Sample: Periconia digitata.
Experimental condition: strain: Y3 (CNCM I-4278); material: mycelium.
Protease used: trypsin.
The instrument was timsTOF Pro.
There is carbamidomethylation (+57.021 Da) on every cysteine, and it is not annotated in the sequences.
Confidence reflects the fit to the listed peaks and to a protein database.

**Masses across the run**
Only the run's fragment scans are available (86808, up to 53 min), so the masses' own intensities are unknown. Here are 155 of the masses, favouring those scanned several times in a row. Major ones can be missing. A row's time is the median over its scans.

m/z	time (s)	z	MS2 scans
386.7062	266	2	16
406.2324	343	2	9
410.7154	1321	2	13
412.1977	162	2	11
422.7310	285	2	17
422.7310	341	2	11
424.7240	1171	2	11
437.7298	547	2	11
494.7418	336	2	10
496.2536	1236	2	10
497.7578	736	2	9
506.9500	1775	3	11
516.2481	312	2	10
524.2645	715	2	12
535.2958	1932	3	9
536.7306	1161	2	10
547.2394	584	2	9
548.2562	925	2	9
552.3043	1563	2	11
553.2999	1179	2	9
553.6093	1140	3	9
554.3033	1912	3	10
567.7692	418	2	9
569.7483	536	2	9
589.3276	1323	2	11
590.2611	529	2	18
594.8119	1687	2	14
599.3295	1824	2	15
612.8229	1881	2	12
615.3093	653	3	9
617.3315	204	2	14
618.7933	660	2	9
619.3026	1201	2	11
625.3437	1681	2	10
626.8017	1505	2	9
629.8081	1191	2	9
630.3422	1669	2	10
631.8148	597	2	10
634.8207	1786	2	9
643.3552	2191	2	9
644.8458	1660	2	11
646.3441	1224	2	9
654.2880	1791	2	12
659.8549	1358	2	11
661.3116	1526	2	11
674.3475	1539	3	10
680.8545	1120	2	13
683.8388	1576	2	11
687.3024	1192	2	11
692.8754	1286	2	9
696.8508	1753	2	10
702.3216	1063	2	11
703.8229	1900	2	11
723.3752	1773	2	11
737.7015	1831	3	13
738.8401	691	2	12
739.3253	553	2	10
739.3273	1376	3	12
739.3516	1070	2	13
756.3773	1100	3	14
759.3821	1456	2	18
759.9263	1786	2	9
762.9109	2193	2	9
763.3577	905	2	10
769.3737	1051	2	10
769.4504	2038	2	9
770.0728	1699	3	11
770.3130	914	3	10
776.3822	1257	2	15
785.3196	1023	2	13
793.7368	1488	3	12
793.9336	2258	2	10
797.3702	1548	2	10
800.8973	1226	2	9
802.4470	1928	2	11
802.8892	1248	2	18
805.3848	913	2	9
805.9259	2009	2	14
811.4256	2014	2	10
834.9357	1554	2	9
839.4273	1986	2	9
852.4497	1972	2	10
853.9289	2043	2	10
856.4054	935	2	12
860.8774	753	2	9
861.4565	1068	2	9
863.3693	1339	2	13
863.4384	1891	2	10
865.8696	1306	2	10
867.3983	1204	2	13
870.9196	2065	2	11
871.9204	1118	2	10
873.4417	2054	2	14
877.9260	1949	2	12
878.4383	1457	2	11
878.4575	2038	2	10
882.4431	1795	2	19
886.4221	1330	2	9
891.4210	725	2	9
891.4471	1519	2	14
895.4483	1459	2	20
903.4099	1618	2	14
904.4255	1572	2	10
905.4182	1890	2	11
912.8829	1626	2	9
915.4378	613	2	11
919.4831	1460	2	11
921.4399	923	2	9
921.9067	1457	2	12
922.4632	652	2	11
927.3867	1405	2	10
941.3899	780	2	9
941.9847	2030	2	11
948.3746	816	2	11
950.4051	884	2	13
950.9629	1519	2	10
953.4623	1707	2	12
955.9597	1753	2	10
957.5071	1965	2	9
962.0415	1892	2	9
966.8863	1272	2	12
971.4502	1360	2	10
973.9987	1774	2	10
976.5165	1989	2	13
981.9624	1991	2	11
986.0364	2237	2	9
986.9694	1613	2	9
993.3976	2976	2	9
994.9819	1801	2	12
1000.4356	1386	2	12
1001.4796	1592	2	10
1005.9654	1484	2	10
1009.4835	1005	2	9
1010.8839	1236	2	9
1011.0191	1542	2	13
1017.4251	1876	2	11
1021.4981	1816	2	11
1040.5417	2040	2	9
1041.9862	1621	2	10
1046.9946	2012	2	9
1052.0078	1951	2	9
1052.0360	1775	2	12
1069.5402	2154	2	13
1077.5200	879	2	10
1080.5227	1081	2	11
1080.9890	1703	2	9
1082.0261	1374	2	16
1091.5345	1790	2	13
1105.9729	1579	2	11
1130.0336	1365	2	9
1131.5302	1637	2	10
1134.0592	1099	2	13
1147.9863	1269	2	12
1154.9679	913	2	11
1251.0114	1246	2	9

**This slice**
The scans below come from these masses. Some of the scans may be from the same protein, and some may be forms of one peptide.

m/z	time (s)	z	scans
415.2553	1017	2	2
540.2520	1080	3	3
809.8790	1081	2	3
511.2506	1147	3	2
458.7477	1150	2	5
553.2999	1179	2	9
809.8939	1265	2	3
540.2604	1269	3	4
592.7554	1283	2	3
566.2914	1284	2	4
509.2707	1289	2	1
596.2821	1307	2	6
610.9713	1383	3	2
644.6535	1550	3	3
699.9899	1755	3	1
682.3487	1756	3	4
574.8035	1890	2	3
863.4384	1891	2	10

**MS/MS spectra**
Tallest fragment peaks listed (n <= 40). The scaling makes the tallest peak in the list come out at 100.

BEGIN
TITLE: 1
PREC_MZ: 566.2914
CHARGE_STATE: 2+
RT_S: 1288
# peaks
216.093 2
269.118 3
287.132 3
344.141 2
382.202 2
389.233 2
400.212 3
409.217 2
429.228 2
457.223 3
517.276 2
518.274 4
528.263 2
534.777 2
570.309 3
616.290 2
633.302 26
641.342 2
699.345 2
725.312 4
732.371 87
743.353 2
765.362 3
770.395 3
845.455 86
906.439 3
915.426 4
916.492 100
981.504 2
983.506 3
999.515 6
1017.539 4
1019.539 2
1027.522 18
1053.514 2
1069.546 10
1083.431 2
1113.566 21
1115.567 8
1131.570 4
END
Proposed peptide: NTAIVDEIEK - very high
Protein: ATP synthase subunit d, mitochondrial (PDIGIT_LOCUS1398, A0A9W4XE41)
Peaks accounted for: {"916.492": "y8", "732.371": "y6", "845.455": "y7", "633.302": "y5", "999.515": "y9-H2O", "1017.539": "y9", "518.274": "y4", "400.212": "b4", "287.132": "b3", "269.118": "b3-H2O", "457.223": "int(IVDE)", "389.233": "y3", "743.353": "b7", "382.202": "b4-H2O", "216.093": "b2", "344.141": "int(VDE)"}

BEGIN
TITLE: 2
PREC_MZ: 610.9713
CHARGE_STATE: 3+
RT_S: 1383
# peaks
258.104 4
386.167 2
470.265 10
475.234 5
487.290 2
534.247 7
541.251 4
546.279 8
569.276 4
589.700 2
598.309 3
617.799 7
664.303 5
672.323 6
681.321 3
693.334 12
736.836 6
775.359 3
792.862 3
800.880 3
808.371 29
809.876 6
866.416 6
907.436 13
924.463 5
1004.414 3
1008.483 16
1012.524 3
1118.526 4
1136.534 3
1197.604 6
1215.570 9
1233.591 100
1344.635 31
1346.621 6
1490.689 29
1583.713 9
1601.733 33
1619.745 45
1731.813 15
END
Proposed peptide: VLQEQPQTVDFAHYR - very high
Protein: ATP synthase subunit d, mitochondrial (PDIGIT_LOCUS1398, A0A9W4XE41)
Peaks accounted for: {"1233.591": "y10", "1601.733": "y13-NH3", "1344.635": "y11-NH3", "808.371": "y6", "1490.689": "y12", "1008.483": "y8", "1731.813": "y14", "907.436": "y7", "693.334": "y5", "470.265": "b4", "1215.570": "y10-H2O", "546.279": "y4", "809.876": "y13++", "866.416": "y14++", "672.323": "y11-H2O++", "736.836": "y12-H2O++", "475.234": "y3", "924.463": "b8", "1118.526": "y9-H2O", "258.104": "int(QE)", "598.309": "b5", "681.321": "y11++", "800.880": "y13-H2O++", "1136.534": "y9"}

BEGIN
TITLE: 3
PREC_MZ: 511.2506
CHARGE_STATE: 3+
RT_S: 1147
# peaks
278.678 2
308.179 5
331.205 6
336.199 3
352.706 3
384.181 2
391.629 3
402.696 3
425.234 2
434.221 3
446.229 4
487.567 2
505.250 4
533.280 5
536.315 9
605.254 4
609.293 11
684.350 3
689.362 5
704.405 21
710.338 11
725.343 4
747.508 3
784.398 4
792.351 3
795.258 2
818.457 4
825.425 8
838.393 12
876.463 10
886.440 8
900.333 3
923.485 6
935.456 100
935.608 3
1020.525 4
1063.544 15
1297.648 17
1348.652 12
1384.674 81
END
Proposed peptide: FSSFKPQTYDVGR - very high
Protein: ATP synthase subunit d, mitochondrial (PDIGIT_LOCUS1398, A0A9W4XE41)
Peaks accounted for: {"935.456": "y8", "1384.674": "y12", "1297.648": "y11", "1063.544": "y9", "838.393": "y7", "710.338": "y6", "609.293": "y5", "331.205": "y3", "446.229": "y4", "605.254": "int(PQTYD)", "505.250": "p-H2O+++", "402.696": "b7-H2O++"}

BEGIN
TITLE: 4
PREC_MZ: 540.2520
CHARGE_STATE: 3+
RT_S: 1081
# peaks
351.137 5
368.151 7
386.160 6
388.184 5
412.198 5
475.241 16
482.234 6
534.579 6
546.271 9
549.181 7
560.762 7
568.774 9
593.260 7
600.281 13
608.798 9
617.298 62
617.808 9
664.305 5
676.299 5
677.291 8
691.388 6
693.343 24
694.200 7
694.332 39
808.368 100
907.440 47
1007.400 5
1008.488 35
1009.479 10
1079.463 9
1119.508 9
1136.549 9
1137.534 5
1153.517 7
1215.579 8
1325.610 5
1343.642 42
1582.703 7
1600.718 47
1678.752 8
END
Compared with scan 2, this peptide measures about 212.16 Da lighter. The peaks in common include scan 2's y3, y4, y5, y6, y7, y8 and y9. Moved by the same mass: scan 2's b5 to 386.160 (b3 here).
Proposed peptide: QEQPQTVDFAHYR - very high
Protein: ATP synthase subunit d, mitochondrial (PDIGIT_LOCUS1398, A0A9W4XE41)
Peaks accounted for: {"808.368": "y6", "617.298": "y10++", "907.440": "y7", "1343.642": "y11-H2O", "1008.488": "y8", "693.343": "y5", "475.241": "y3", "568.774": "y9++", "546.271": "y4", "608.798": "y10-NH3++", "1136.549": "y9", "1119.508": "y9-NH3", "1215.579": "y10-H2O", "593.260": "b5-H2O", "368.151": "b3-H2O", "534.579": "p-NH3+++", "386.160": "b3"}

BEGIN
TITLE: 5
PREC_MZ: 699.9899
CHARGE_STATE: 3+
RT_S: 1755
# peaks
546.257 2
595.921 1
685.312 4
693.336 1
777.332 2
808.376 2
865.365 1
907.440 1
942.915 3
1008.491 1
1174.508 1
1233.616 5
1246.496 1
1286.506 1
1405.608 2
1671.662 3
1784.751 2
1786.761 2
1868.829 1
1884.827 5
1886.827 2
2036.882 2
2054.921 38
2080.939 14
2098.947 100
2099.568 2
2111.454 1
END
Proposed peptide: LTVLQEQPQTVDFAHYR + an iron(III) ion in place of three protons (+52.911 Da) (site open) - low
Protein: ATP synthase subunit d, mitochondrial (PDIGIT_LOCUS1398, A0A9W4XE41), if the peptide is right
Peaks accounted for: {"1233.616": "y10", "1671.662": "y13", "1784.751": "y14", "808.376": "y6", "1405.608": "b12", "1174.508": "b10-NH3", "693.336": "y5", "907.440": "y7", "1008.491": "y8", "865.365": "b7"}

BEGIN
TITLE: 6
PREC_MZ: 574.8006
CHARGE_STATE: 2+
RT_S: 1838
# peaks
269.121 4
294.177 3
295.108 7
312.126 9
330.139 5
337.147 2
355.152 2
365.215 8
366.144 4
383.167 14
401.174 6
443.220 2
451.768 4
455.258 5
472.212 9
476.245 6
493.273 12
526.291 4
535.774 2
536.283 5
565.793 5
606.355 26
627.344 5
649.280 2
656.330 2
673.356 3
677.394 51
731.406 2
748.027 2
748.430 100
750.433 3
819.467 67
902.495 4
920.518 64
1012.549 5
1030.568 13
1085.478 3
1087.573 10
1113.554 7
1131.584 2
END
Proposed peptide: [Carbamyl]-GQTAAALQAFK - high
Protein: ATP synthase subunit d, mitochondrial (PDIGIT_LOCUS1398, A0A9W4XE41)
Peaks accounted for: {"748.430": "y7", "819.467": "y8", "920.518": "y9", "677.394": "y6", "606.355": "y5", "383.167": "b4-H2O", "1030.568": "y10-H2O", "493.273": "y4", "312.126": "b3-H2O", "472.212": "b5", "365.215": "y3", "401.174": "b4", "476.245": "y4-NH3", "565.793": "p-H2O++", "330.139": "b3", "902.495": "y9-H2O", "294.177": "y2", "731.406": "y7-NH3", "656.330": "b7"}

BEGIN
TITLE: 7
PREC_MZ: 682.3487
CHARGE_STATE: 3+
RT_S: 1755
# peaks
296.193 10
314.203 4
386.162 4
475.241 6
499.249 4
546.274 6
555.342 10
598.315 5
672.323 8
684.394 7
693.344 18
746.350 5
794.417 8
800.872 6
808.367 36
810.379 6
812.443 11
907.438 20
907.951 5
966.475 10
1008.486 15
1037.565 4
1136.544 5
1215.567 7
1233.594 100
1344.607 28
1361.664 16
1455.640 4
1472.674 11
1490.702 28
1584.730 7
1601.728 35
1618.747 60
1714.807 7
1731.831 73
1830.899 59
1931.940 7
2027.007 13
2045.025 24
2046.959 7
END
Relative to scan 2, this peptide measures about 214.13 Da heavier. The peaks in common include scan 2's y5, y6, y7, y8, y9, y10, y12 and y14. Shifted by that mass: scan 2's b4 to 684.394 (b6 here), b5 to 812.443 (b7 here).
Proposed peptide: LTVLQEQPQTVDFAHYR - very high
Protein: ATP synthase subunit d, mitochondrial (PDIGIT_LOCUS1398, A0A9W4XE41)
Peaks accounted for: {"1233.594": "y10", "1731.831": "y14", "1618.747": "y13", "1830.899": "y15", "808.367": "y6", "1601.728": "y13-NH3", "1344.607": "y11-NH3", "1490.702": "y12", "2045.025": "p", "907.438": "y7", "693.344": "y5", "1361.664": "y11", "1008.486": "y8", "1472.674": "y12-H2O", "812.443": "b7", "555.342": "b5", "966.475": "y16++", "296.193": "b3-H2O", "672.323": "y11-H2O++", "1215.567": "y10-H2O", "1714.807": "y14-NH3", "684.394": "b6", "1931.940": "y16", "800.872": "y13-H2O++", "546.274": "y4", "475.241": "y3", "1136.544": "y9", "314.203": "b3", "1037.565": "b9", "386.162": "int(QEQ)", "499.249": "int(LQEQ)"}

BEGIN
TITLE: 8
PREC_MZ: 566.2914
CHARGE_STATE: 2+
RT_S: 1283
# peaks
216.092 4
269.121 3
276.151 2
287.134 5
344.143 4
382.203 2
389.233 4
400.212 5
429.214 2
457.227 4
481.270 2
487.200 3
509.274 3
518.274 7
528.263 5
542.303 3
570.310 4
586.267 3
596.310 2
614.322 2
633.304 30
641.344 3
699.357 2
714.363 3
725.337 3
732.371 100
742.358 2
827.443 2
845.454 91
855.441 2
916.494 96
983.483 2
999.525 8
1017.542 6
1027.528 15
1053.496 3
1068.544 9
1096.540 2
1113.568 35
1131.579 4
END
Same precursor as scan 1 and at about the same time. Shared peaks include scan 1's b4, y3, y4, y5, y6, y7, y8 and y9.
Proposed peptide: NTAIVDEIEK - very high
Protein: ATP synthase subunit d, mitochondrial (PDIGIT_LOCUS1398, A0A9W4XE41)
Peaks accounted for: {"732.371": "y6", "916.494": "y8", "845.454": "y7", "633.304": "y5", "999.525": "y9-H2O", "518.274": "y4", "1017.542": "y9", "287.134": "b3", "400.212": "b4", "457.227": "int(IVDE)", "389.233": "y3", "216.092": "b2", "1131.579": "p", "344.143": "int(VDE)", "725.337": "b7-H2O", "269.121": "b3-H2O", "509.274": "y9++", "487.200": "int(DEIE)", "714.363": "y6-H2O", "614.322": "b6", "827.443": "y7-H2O", "276.151": "y2", "382.203": "b4-H2O", "481.270": "b5-H2O", "596.310": "b6-H2O"}

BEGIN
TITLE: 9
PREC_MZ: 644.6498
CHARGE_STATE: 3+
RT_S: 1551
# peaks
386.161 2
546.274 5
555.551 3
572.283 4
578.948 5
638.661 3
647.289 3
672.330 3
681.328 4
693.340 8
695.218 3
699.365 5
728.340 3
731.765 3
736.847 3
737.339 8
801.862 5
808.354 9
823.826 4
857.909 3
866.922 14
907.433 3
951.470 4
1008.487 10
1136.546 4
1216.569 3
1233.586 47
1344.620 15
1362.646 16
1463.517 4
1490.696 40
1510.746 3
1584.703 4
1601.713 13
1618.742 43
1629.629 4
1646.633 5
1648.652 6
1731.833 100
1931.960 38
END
Relative to scan 2, this peptide measures about 101.04 Da heavier. The peaks in common include that scan's y6, y7, y8, y9, y10, y11++, y12 and y14.
Proposed peptide: TVLQEQPQTVDFAHYR - very high
Protein: ATP synthase subunit d, mitochondrial (PDIGIT_LOCUS1398, A0A9W4XE41)
Peaks accounted for: {"1731.833": "y14", "1233.586": "y10", "1618.742": "y13", "1490.696": "y12", "1344.620": "y11-NH3", "1601.713": "y13-NH3", "1008.487": "y8", "808.354": "y6", "737.339": "y12-NH3++", "693.340": "y5", "699.365": "b6", "546.274": "y4", "1136.546": "y9", "681.328": "y11++", "638.661": "p-H2O+++", "672.330": "y11-H2O++", "736.847": "y12-H2O++", "907.433": "y7", "1216.569": "y10-NH3", "857.909": "y14-NH3++", "386.161": "int(QEQ)"}

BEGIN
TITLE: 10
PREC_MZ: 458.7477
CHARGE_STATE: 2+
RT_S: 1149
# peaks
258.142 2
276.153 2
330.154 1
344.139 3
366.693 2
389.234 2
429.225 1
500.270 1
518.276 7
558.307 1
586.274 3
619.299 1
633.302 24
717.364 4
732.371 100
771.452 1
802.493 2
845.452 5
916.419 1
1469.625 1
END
Against scan 1, this peptide measures about 215.09 Da lighter. Recurring here: scan 1's y3, y4, y5, y6 and y7.
Proposed peptide: AIVDEIEK - very high
Protein: ATP synthase subunit d, mitochondrial (PDIGIT_LOCUS1398, A0A9W4XE41)
Peaks accounted for: {"732.371": "y6", "633.302": "y5", "518.276": "y4", "845.452": "y7", "344.139": "int(VDE)", "276.153": "y2", "258.142": "y2-H2O", "389.234": "y3", "366.693": "y6++", "500.270": "y4-H2O"}

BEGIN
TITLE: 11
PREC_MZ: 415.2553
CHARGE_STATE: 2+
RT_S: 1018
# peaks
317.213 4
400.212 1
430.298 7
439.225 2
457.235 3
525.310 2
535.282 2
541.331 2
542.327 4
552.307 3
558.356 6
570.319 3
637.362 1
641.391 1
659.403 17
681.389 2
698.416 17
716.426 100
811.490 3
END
Proposed peptide: IGTQLGLK - very high
Protein: ATP synthase subunit d, mitochondrial (PDIGIT_LOCUS1398, A0A9W4XE41)
Peaks accounted for: {"716.426": "y7", "659.403": "y6", "698.416": "y7-H2O", "430.298": "y4", "558.356": "y5", "542.327": "a6", "317.213": "y3", "570.319": "b6", "552.307": "b6-H2O", "541.331": "y5-NH3", "400.212": "b4", "641.391": "y6-H2O"}

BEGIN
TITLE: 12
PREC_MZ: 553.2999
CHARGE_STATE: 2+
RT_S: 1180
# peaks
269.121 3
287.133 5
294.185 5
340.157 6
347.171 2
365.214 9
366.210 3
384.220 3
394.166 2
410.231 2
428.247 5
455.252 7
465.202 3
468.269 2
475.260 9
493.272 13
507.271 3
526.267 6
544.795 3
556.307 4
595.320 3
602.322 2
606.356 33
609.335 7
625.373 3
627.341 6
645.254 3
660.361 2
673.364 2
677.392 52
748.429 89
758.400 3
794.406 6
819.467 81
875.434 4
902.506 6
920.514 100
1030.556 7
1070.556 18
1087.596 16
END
Against scan 6, the neutral mass is about 43.00 Da lighter. The peaks in common include that scan's y3, y4, y5, y6, y7, y8 and y9. Shifted by that mass: that scan's b3 to 287.133.
Proposed peptide: GQTAAALQAFK - very high
Protein: ATP synthase subunit d, mitochondrial (PDIGIT_LOCUS1398, A0A9W4XE41)
Peaks accounted for: {"920.514": "y9", "748.429": "y7", "819.467": "y8", "677.392": "y6", "606.356": "y5", "493.272": "y4", "365.214": "y3", "475.260": "y4-H2O", "1030.556": "y10-H2O", "794.406": "b9-H2O", "340.157": "b4-H2O", "902.506": "y9-H2O", "287.133": "b3", "595.320": "b7-H2O", "269.121": "b3-H2O", "366.210": "y7-NH3++", "384.220": "int(AALQ)", "410.231": "y8++", "347.171": "int(QAF)", "660.361": "y6-NH3"}

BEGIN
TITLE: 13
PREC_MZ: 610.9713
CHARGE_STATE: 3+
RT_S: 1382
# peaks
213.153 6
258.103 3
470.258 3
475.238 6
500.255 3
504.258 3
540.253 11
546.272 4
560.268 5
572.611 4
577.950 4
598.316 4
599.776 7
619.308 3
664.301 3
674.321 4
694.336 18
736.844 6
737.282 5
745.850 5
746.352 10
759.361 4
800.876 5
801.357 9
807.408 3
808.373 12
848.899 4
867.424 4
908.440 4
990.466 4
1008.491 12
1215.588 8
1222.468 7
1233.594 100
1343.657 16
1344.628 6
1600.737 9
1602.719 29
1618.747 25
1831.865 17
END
Same precursor as scan 2 and at about the same time. Recurring here: that scan's b4, b5, y3, y4, y6, y8 and y10.
Proposed peptide: VLQEQPQTVDFAHYR - very high
Protein: ATP synthase subunit d, mitochondrial (PDIGIT_LOCUS1398, A0A9W4XE41)
Peaks accounted for: {"1233.594": "y10", "1618.747": "y13", "1008.491": "y8", "808.373": "y6", "540.253": "y13+++", "1600.737": "y13-H2O", "1215.588": "y10-H2O", "1344.628": "y11-NH3", "475.238": "y3", "736.844": "y12-H2O++", "745.850": "y12++", "800.876": "y13-H2O++", "598.316": "b5", "546.272": "y4", "577.950": "y14+++", "990.466": "y8-H2O", "470.258": "b4"}

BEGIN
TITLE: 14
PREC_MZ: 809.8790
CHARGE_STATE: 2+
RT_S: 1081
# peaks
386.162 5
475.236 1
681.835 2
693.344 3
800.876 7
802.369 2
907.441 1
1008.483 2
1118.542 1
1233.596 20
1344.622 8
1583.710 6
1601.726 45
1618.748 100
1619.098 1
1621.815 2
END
Same neutral mass as scan 4, in a different charge state and at about the same time. Recurring here: that scan's b3, y3, y5, y7 and y8.
Proposed peptide: QEQPQTVDFAHYR - high
Protein: ATP synthase subunit d, mitochondrial (PDIGIT_LOCUS1398, A0A9W4XE41)
Peaks accounted for: {"1618.748": "p", "1233.596": "y10", "1344.622": "y11-NH3", "800.876": "p-H2O++", "386.162": "b3", "693.344": "y5", "1008.483": "y8", "907.441": "y7", "1118.542": "y9-H2O", "475.236": "y3"}

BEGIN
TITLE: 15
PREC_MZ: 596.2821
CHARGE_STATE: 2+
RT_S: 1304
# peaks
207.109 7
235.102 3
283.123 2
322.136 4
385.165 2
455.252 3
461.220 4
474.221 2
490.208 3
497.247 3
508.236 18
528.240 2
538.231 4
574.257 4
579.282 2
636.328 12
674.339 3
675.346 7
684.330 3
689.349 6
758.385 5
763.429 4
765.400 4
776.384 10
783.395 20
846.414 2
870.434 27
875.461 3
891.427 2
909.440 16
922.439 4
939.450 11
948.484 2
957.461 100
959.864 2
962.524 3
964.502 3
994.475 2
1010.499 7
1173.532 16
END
Proposed peptide: SFSSFKPQTY - very high
Protein: ATP synthase subunit d, mitochondrial (PDIGIT_LOCUS1398, A0A9W4XE41)
Peaks accounted for: {"957.461": "y8", "870.434": "y7", "783.395": "y6", "508.236": "y4", "909.440": "b8", "636.328": "y5", "939.450": "y8-H2O", "1010.499": "b9", "207.109": "a2", "538.231": "b5-H2O", "765.400": "y6-H2O", "322.136": "b3", "235.102": "b2", "684.330": "b6", "283.123": "y2", "891.427": "b8-H2O"}

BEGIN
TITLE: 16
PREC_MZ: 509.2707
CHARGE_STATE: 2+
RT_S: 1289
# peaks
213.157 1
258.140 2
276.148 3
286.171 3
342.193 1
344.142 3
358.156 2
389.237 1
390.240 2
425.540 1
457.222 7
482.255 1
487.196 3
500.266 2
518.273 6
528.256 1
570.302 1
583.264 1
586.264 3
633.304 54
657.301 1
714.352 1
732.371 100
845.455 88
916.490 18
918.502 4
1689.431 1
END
Against scan 10, this peptide measures about 101.05 Da heavier. Shared peaks include that scan's y3, y4, y5, y6 and y7.
Proposed peptide: TAIVDEIEK - very high
Protein: ATP synthase subunit d, mitochondrial (PDIGIT_LOCUS1398, A0A9W4XE41)
Peaks accounted for: {"732.371": "y6", "845.455": "y7", "633.304": "y5", "916.490": "y8", "457.222": "int(IVDE)", "518.273": "y4", "487.196": "int(DEIE)", "286.171": "b3", "344.142": "int(VDE)", "258.140": "y2-H2O", "500.266": "b5", "358.156": "int(DEI)", "389.237": "y3", "213.157": "int(IV)", "714.352": "y6-H2O", "482.255": "b5-H2O"}

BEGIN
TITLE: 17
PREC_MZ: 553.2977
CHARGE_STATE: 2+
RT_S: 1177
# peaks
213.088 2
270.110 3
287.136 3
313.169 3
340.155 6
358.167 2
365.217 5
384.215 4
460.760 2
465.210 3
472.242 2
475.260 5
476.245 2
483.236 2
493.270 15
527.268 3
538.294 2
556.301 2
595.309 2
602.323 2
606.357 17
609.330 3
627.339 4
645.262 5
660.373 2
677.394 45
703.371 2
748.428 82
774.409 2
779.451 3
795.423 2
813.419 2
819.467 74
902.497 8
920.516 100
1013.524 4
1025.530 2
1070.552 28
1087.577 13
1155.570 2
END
Same precursor as scan 12 and at about the same time. Recurring here: scan 12's b3, y3, y4, y5, y6, y7, y8 and y9.
Proposed peptide: GQTAAALQAFK - very high
Protein: ATP synthase subunit d, mitochondrial (PDIGIT_LOCUS1398, A0A9W4XE41)
Peaks accounted for: {"920.516": "y9", "748.428": "y7", "819.467": "y8", "677.394": "y6", "606.357": "y5", "493.270": "y4", "902.497": "y9-H2O", "340.155": "b4-H2O", "365.217": "y3", "475.260": "y4-H2O", "270.110": "b3-NH3", "287.136": "b3", "358.167": "b4", "476.245": "y4-NH3", "660.373": "y6-NH3", "460.760": "y9++", "595.309": "b7-H2O"}

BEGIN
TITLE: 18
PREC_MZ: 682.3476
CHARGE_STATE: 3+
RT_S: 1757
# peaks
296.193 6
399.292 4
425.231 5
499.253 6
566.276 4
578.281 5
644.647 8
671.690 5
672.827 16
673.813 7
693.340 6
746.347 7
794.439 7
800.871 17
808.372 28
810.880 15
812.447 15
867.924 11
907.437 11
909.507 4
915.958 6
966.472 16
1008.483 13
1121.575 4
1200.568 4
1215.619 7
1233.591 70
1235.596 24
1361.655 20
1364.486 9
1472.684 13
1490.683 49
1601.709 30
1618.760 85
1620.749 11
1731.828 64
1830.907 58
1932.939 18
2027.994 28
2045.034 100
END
The same precursor as scan 7 and at about the same time. The peaks in common include that scan's y8, y10, y11, y12, y13, y14, y15 and y16++.
Proposed peptide: LTVLQEQPQTVDFAHYR - very high
Protein: ATP synthase subunit d, mitochondrial (PDIGIT_LOCUS1398, A0A9W4XE41)
Peaks accounted for: {"2045.034": "p", "1618.760": "y13", "1233.591": "y10", "1731.828": "y14", "1830.907": "y15", "1490.683": "y12", "1601.709": "y13-NH3", "808.372": "y6", "1361.655": "y11", "800.871": "y13-H2O++", "966.472": "y16++", "672.827": "y11-NH3++", "812.447": "b7", "1008.483": "y8", "1472.684": "y12-H2O", "907.437": "y7", "794.439": "b7-H2O", "915.958": "y15++", "693.340": "y5", "296.193": "b3-H2O", "1121.575": "b10-NH3", "909.507": "b8"}

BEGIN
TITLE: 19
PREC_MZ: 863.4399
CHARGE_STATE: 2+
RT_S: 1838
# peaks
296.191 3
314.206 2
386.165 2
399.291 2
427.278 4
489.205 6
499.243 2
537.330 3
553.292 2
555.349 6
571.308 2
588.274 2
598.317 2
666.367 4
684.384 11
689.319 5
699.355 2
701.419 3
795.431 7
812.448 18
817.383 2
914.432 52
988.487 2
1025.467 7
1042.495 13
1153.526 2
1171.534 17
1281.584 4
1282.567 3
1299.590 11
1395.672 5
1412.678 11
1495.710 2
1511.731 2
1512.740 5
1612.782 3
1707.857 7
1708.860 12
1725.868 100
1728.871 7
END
Relative to scan 18, this peptide measures about 319.16 Da lighter. Shared peaks include scan 18's b7. Shifted by that mass: scan 18's y6 to 489.205 (y4 here), y7 to 588.274 (y5 here), y8 to 689.319 (y6 here), y10 to 914.432 (y8 here), y11 to 1042.495 (y9 here).
Proposed peptide: LTVLQEQPQTVDFAH - very high
Protein: ATP synthase subunit d, mitochondrial (PDIGIT_LOCUS1398, A0A9W4XE41)
Peaks accounted for: {"1725.868": "p", "914.432": "y8", "812.448": "b7", "1171.534": "y10", "1042.495": "y9", "1299.590": "y11", "684.384": "b6", "1412.678": "y12", "1025.467": "y9-NH3", "795.431": "b7-NH3", "555.349": "b5", "489.205": "y4", "689.319": "y6", "1395.672": "y12-NH3", "1281.584": "y11-H2O", "537.330": "b5-H2O", "296.191": "b3-H2O", "1612.782": "y14", "1282.567": "y11-NH3", "1511.731": "y13", "588.274": "y5", "1153.526": "y10-H2O", "817.383": "y7", "386.165": "int(QEQ)", "314.206": "b3"}

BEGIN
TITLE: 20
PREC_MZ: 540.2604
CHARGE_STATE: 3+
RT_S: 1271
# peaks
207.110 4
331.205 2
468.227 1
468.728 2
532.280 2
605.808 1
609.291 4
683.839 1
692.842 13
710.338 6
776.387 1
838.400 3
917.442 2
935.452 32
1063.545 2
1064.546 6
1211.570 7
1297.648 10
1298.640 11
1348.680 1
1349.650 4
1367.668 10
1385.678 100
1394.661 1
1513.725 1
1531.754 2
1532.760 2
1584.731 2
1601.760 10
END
Relative to scan 3, the neutral mass is about 87.03 Da heavier. Recurring here: that scan's y3, y5, y6, y7, y8, y9 and y11.
Proposed peptide: SFSSFKPQTYDVGR - very high
Protein: ATP synthase subunit d, mitochondrial (PDIGIT_LOCUS1398, A0A9W4XE41)
Peaks accounted for: {"935.452": "y8", "692.842": "y12++", "1298.640": "y11 isotope", "1367.668": "y12-NH3", "1297.648": "y11", "710.338": "y6", "609.291": "y5", "207.110": "a2", "838.400": "y7", "331.205": "y3", "1532.760": "y13 isotope", "1531.754": "y13", "1063.545": "y9", "917.442": "y8-H2O", "532.280": "y9++", "1513.725": "y13-H2O", "605.808": "y10++", "468.227": "y8++", "683.839": "y12-H2O++"}

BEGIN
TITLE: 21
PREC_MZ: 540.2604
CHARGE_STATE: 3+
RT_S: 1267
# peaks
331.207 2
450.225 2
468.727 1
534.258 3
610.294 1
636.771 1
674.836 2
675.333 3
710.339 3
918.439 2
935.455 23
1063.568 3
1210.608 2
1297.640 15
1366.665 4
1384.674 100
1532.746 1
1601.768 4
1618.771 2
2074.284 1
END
Same precursor as scan 20 and at about the same time. Recurring here: that scan's y3, y6, y8 and y11.
Proposed peptide: SFSSFKPQTYDVGR - very high
Protein: ATP synthase subunit d, mitochondrial (PDIGIT_LOCUS1398, A0A9W4XE41)
Peaks accounted for: {"1384.674": "y12", "935.455": "y8", "1297.640": "y11", "1366.665": "y12-H2O", "534.258": "p-H2O+++", "710.339": "y6", "1618.771": "p", "331.207": "y3", "1210.608": "y10", "918.439": "y8-NH3"}

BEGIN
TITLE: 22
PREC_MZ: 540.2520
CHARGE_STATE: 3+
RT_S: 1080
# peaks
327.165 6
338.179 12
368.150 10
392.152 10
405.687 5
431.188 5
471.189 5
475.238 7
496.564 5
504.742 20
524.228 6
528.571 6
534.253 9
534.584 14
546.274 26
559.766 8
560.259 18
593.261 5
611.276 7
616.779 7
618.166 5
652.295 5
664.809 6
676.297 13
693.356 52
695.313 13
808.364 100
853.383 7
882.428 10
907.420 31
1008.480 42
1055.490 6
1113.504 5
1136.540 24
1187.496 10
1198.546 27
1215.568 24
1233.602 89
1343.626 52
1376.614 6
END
Same precursor as scan 4 and at about the same time. Recurring here: that scan's y3, y4, y6, y7, y8 and y9.
Proposed peptide: QEQPQTVDFAHYR - very high
Protein: ATP synthase subunit d, mitochondrial (PDIGIT_LOCUS1398, A0A9W4XE41)
Peaks accounted for: {"808.364": "y6", "1233.602": "y10", "1343.626": "y11-H2O", "1008.480": "y8", "907.420": "y7", "546.274": "y4", "1215.568": "y10-H2O", "1136.540": "y9", "504.742": "y8++", "560.259": "y9-NH3++", "534.584": "p-NH3+++", "338.179": "y2", "368.150": "b3-H2O", "534.253": "p-H2O+++", "559.766": "y9-H2O++", "475.238": "y3", "611.276": "b5", "1055.490": "b9-H2O", "327.165": "int(PQT)", "593.261": "b5-H2O"}

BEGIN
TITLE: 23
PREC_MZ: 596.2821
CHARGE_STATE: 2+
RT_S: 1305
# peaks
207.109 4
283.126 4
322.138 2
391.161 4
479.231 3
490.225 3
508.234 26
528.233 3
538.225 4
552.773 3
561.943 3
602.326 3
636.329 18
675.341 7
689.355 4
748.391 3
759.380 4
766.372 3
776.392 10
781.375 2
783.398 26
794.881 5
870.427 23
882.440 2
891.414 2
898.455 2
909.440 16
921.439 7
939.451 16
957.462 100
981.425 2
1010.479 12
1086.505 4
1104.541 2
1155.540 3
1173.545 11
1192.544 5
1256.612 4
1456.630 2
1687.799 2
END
Same precursor as scan 15 and at about the same time. Recurring here: that scan's b8, b9, y2, y4, y5, y6, y7 and y8.
Proposed peptide: SFSSFKPQTY - very high
Protein: ATP synthase subunit d, mitochondrial (PDIGIT_LOCUS1398, A0A9W4XE41)
Peaks accounted for: {"957.462": "y8", "783.398": "y6", "508.234": "y4", "870.427": "y7", "636.329": "y5", "939.451": "y8-H2O", "909.440": "b8", "1010.479": "b9", "283.126": "y2", "1086.505": "y9-H2O", "207.109": "a2", "538.225": "b5-H2O", "391.161": "b4-H2O", "490.225": "y4-H2O", "766.372": "y6-NH3", "479.231": "y8++", "552.773": "y9++", "891.414": "b8-H2O", "322.138": "b3", "1104.541": "y9", "781.375": "b7"}

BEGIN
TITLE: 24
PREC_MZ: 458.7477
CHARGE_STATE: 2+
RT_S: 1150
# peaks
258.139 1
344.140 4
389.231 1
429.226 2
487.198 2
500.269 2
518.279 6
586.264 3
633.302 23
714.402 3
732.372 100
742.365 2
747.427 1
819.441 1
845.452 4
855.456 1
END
The same precursor as scan 10 and at about the same time. Shared peaks include scan 10's y4, y5, y6 and y7.
Proposed peptide: AIVDEIEK - very high
Protein: ATP synthase subunit d, mitochondrial (PDIGIT_LOCUS1398, A0A9W4XE41)
Peaks accounted for: {"732.372": "y6", "633.302": "y5", "518.279": "y4", "845.452": "y7", "500.269": "y4-H2O"}

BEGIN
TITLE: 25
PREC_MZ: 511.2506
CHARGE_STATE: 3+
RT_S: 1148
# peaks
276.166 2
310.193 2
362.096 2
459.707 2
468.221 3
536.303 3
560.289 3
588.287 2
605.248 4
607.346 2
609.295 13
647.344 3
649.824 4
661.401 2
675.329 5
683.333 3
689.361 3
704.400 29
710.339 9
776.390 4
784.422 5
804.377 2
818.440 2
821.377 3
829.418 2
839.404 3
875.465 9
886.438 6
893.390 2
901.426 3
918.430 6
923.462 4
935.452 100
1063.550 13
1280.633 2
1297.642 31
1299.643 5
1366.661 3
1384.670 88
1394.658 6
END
Same precursor as scan 3 and at about the same time. Shared peaks include that scan's y5, y6, y8, y9, y11 and y12.
Proposed peptide: FSSFKPQTYDVGR - very high
Protein: ATP synthase subunit d, mitochondrial (PDIGIT_LOCUS1398, A0A9W4XE41)
Peaks accounted for: {"935.452": "y8", "1384.670": "y12", "1297.642": "y11", "1063.550": "y9", "609.295": "y5", "710.339": "y6", "918.430": "y8-NH3", "923.462": "b8", "605.248": "int(PQTYD)", "821.377": "y7-NH3", "1366.661": "y12-H2O", "468.221": "y8++", "1280.633": "y11-NH3"}

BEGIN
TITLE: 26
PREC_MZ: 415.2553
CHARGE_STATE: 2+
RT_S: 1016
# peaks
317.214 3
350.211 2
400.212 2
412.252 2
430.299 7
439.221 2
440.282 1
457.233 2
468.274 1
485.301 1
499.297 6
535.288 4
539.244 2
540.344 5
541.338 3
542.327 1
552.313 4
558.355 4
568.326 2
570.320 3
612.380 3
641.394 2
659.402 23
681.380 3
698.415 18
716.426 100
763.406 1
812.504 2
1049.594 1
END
The same precursor as scan 11 and at about the same time. The peaks in common include scan 11's b4, b6, y3, y4, y5, y6 and y7.
Proposed peptide: IGTQLGLK - very high
Protein: ATP synthase subunit d, mitochondrial (PDIGIT_LOCUS1398, A0A9W4XE41)
Peaks accounted for: {"716.426": "y7", "659.402": "y6", "698.415": "y7-H2O", "430.299": "y4", "558.355": "y5", "552.313": "b6-H2O", "570.320": "b6", "317.214": "y3", "412.252": "int(QLGL)", "400.212": "b4", "641.394": "y6-H2O", "542.327": "a6"}

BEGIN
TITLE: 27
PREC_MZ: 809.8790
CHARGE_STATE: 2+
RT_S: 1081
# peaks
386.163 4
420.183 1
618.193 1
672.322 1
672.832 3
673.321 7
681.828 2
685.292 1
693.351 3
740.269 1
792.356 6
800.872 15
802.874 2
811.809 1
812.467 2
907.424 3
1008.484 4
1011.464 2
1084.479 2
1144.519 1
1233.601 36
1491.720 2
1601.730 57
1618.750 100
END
Same precursor as scan 14 and at about the same time. The peaks in common include that scan's b3, y5, y7, y8 and y10.
Proposed peptide: QEQPQTVDFAHYR - high
Protein: ATP synthase subunit d, mitochondrial (PDIGIT_LOCUS1398, A0A9W4XE41)
Peaks accounted for: {"1618.750": "p", "1233.601": "y10", "800.872": "p-H2O++", "1008.484": "y8", "386.163": "b3", "693.351": "y5", "672.832": "y11-NH3++", "907.424": "y7", "672.322": "y11-H2O++", "1144.519": "b10"}

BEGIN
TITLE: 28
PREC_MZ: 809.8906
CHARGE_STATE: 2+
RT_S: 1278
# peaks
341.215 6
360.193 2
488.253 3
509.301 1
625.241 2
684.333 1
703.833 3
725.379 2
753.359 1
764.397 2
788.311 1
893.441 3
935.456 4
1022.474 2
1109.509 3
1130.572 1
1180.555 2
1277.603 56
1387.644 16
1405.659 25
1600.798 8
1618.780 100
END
Proposed peptide: SFSSFKPQTYDVGR - low
Protein: ATP synthase subunit d, mitochondrial (PDIGIT_LOCUS1398, A0A9W4XE41), if the peptide is right
Peaks accounted for: {"1618.780": "p", "1387.644": "b12", "935.456": "y8", "684.333": "b6"}

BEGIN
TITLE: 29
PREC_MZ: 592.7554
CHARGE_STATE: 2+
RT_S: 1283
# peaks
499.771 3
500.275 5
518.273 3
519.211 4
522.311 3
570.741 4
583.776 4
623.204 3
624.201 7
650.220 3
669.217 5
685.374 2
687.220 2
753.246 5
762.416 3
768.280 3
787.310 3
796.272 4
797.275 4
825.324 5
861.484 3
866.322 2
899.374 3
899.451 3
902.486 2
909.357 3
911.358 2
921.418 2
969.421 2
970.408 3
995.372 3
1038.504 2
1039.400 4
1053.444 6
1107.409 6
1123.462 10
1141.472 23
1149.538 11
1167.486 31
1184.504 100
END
Proposed peptide: NTAIVDEIEK, carrying an iron(III) ion in place of three protons (+52.911 Da) at an undetermined site - very low
Protein: ATP synthase subunit d, mitochondrial (PDIGIT_LOCUS1398, A0A9W4XE41), if the peptide is right
Peaks accounted for: {"1184.504": "p", "1053.444": "y9-NH3", "500.275": "y4-H2O", "796.272": "b7", "909.357": "b8", "518.273": "y4", "969.421": "y8"}

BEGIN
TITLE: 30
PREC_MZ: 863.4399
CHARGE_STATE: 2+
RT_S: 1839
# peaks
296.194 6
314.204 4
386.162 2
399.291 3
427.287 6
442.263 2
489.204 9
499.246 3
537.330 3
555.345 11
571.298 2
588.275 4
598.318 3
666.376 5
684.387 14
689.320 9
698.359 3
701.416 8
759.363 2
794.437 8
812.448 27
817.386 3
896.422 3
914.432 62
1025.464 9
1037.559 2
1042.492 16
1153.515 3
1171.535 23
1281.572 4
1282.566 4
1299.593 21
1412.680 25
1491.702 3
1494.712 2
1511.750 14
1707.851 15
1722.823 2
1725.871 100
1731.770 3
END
Same precursor as scan 19 and at about the same time. Shared peaks include scan 19's y6, y7, y8, y9, y10, y11, y12 and y13.
Proposed peptide: LTVLQEQPQTVDFAH - very high
Protein: ATP synthase subunit d, mitochondrial (PDIGIT_LOCUS1398, A0A9W4XE41)
Peaks accounted for: {"1725.871": "p", "914.432": "y8", "812.448": "b7", "1412.680": "y12", "1171.535": "y10", "1299.593": "y11", "1042.492": "y9", "1511.750": "y13", "684.387": "b6", "555.345": "b5", "689.320": "y6", "489.204": "y4", "1025.464": "y9-NH3", "794.437": "b7-H2O", "296.194": "b3-H2O", "427.287": "b4", "666.376": "b6-H2O", "588.275": "y5", "1282.566": "y11-NH3", "1281.572": "y11-H2O", "314.204": "b3", "537.330": "b5-H2O", "1153.515": "y10-H2O", "499.246": "int(LQEQ)", "896.422": "y8-H2O", "817.386": "y7", "1494.712": "y13-NH3", "442.263": "int(TVLQ)", "1037.559": "b9"}

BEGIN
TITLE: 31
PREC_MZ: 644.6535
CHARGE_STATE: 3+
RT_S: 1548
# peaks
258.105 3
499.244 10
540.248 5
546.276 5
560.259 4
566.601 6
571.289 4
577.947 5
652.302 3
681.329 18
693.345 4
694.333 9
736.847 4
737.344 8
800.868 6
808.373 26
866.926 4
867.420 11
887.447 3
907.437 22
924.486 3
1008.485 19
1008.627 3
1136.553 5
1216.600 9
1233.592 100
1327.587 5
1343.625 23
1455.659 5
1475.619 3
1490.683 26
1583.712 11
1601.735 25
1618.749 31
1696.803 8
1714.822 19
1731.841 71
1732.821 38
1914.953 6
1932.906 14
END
The same precursor as scan 9 and at about the same time. Recurring here: scan 9's y7, y8, y9, y10, y11++, y12, y13 and y14.
Proposed peptide: TVLQEQPQTVDFAHYR - very high
Protein: ATP synthase subunit d, mitochondrial (PDIGIT_LOCUS1398, A0A9W4XE41)
Peaks accounted for: {"1233.592": "y10", "1731.841": "y14", "1618.749": "y13", "1490.683": "y12", "808.373": "y6", "1601.735": "y13-NH3", "1343.625": "y11-H2O", "907.437": "y7", "1714.822": "y14-NH3", "1008.485": "y8", "681.329": "y11++", "737.344": "y12-NH3++", "800.868": "y13-H2O++", "546.276": "y4", "1136.553": "y9", "577.947": "y14+++", "693.345": "y5", "560.259": "y9-NH3++", "736.847": "y12-H2O++", "258.105": "int(QE)", "924.486": "b8"}

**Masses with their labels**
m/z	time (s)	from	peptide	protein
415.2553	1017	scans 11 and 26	IGTQLGLK	ATP synthase subunit d, mitochondrial (A0A9W4XE41)
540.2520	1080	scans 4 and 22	QEQPQTVDFAHYR	ATP synthase subunit d, mitochondrial (A0A9W4XE41)
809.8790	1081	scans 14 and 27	QEQPQTVDFAHYR	ATP synthase subunit d, mitochondrial (A0A9W4XE41)
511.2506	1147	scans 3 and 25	FSSFKPQTYDVGR	ATP synthase subunit d, mitochondrial (A0A9W4XE41)
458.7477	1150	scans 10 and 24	AIVDEIEK	ATP synthase subunit d, mitochondrial (A0A9W4XE41)
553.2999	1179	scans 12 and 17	GQTAAALQAFK	ATP synthase subunit d, mitochondrial (A0A9W4XE41)
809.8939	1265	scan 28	SFSSFKPQTYDVGR (uncertain)	ATP synthase subunit d, mitochondrial (A0A9W4XE41), if the peptide is right
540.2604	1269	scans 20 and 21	SFSSFKPQTYDVGR	ATP synthase subunit d, mitochondrial (A0A9W4XE41)
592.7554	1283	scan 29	NTAIVDEIEK + an iron(III) ion in place of three protons (+52.911 Da) (site open) (only a guess)	ATP synthase subunit d, mitochondrial (A0A9W4XE41), if the peptide is right
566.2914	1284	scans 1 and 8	NTAIVDEIEK	ATP synthase subunit d, mitochondrial (A0A9W4XE41)
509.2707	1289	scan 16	TAIVDEIEK	ATP synthase subunit d, mitochondrial (A0A9W4XE41)
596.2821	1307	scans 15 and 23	SFSSFKPQTY	ATP synthase subunit d, mitochondrial (A0A9W4XE41)
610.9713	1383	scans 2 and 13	VLQEQPQTVDFAHYR	ATP synthase subunit d, mitochondrial (A0A9W4XE41)
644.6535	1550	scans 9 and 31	TVLQEQPQTVDFAHYR	ATP synthase subunit d, mitochondrial (A0A9W4XE41)
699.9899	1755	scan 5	LTVLQEQPQTVDFAHYR, carrying an iron(III) ion in place of three protons (+52.911 Da) at an undetermined site (only a guess)	ATP synthase subunit d, mitochondrial (A0A9W4XE41), if the peptide is right
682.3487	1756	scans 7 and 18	LTVLQEQPQTVDFAHYR	ATP synthase subunit d, mitochondrial (A0A9W4XE41)
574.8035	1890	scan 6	[Carbamyl]-GQTAAALQAFK	ATP synthase subunit d, mitochondrial (A0A9W4XE41)
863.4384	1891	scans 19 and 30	LTVLQEQPQTVDFAH	ATP synthase subunit d, mitochondrial (A0A9W4XE41)

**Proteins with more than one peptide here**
- Scans 1, 2, 3, 4, 6, 7, 8, 9, 10, 11, 12, 13, 14, 15, 16, 17, 18, 19, 20, 21, 22, 23, 24, 25, 26, 27, 30 and 31: 13 peptides of ATP synthase subunit d, mitochondrial (PDIGIT_LOCUS1398, A0A9W4XE41). These scans cover residues 16-34, 44-60 and 65-88 of its 174 residues. Scans 5, 28 and 29 may belong here too.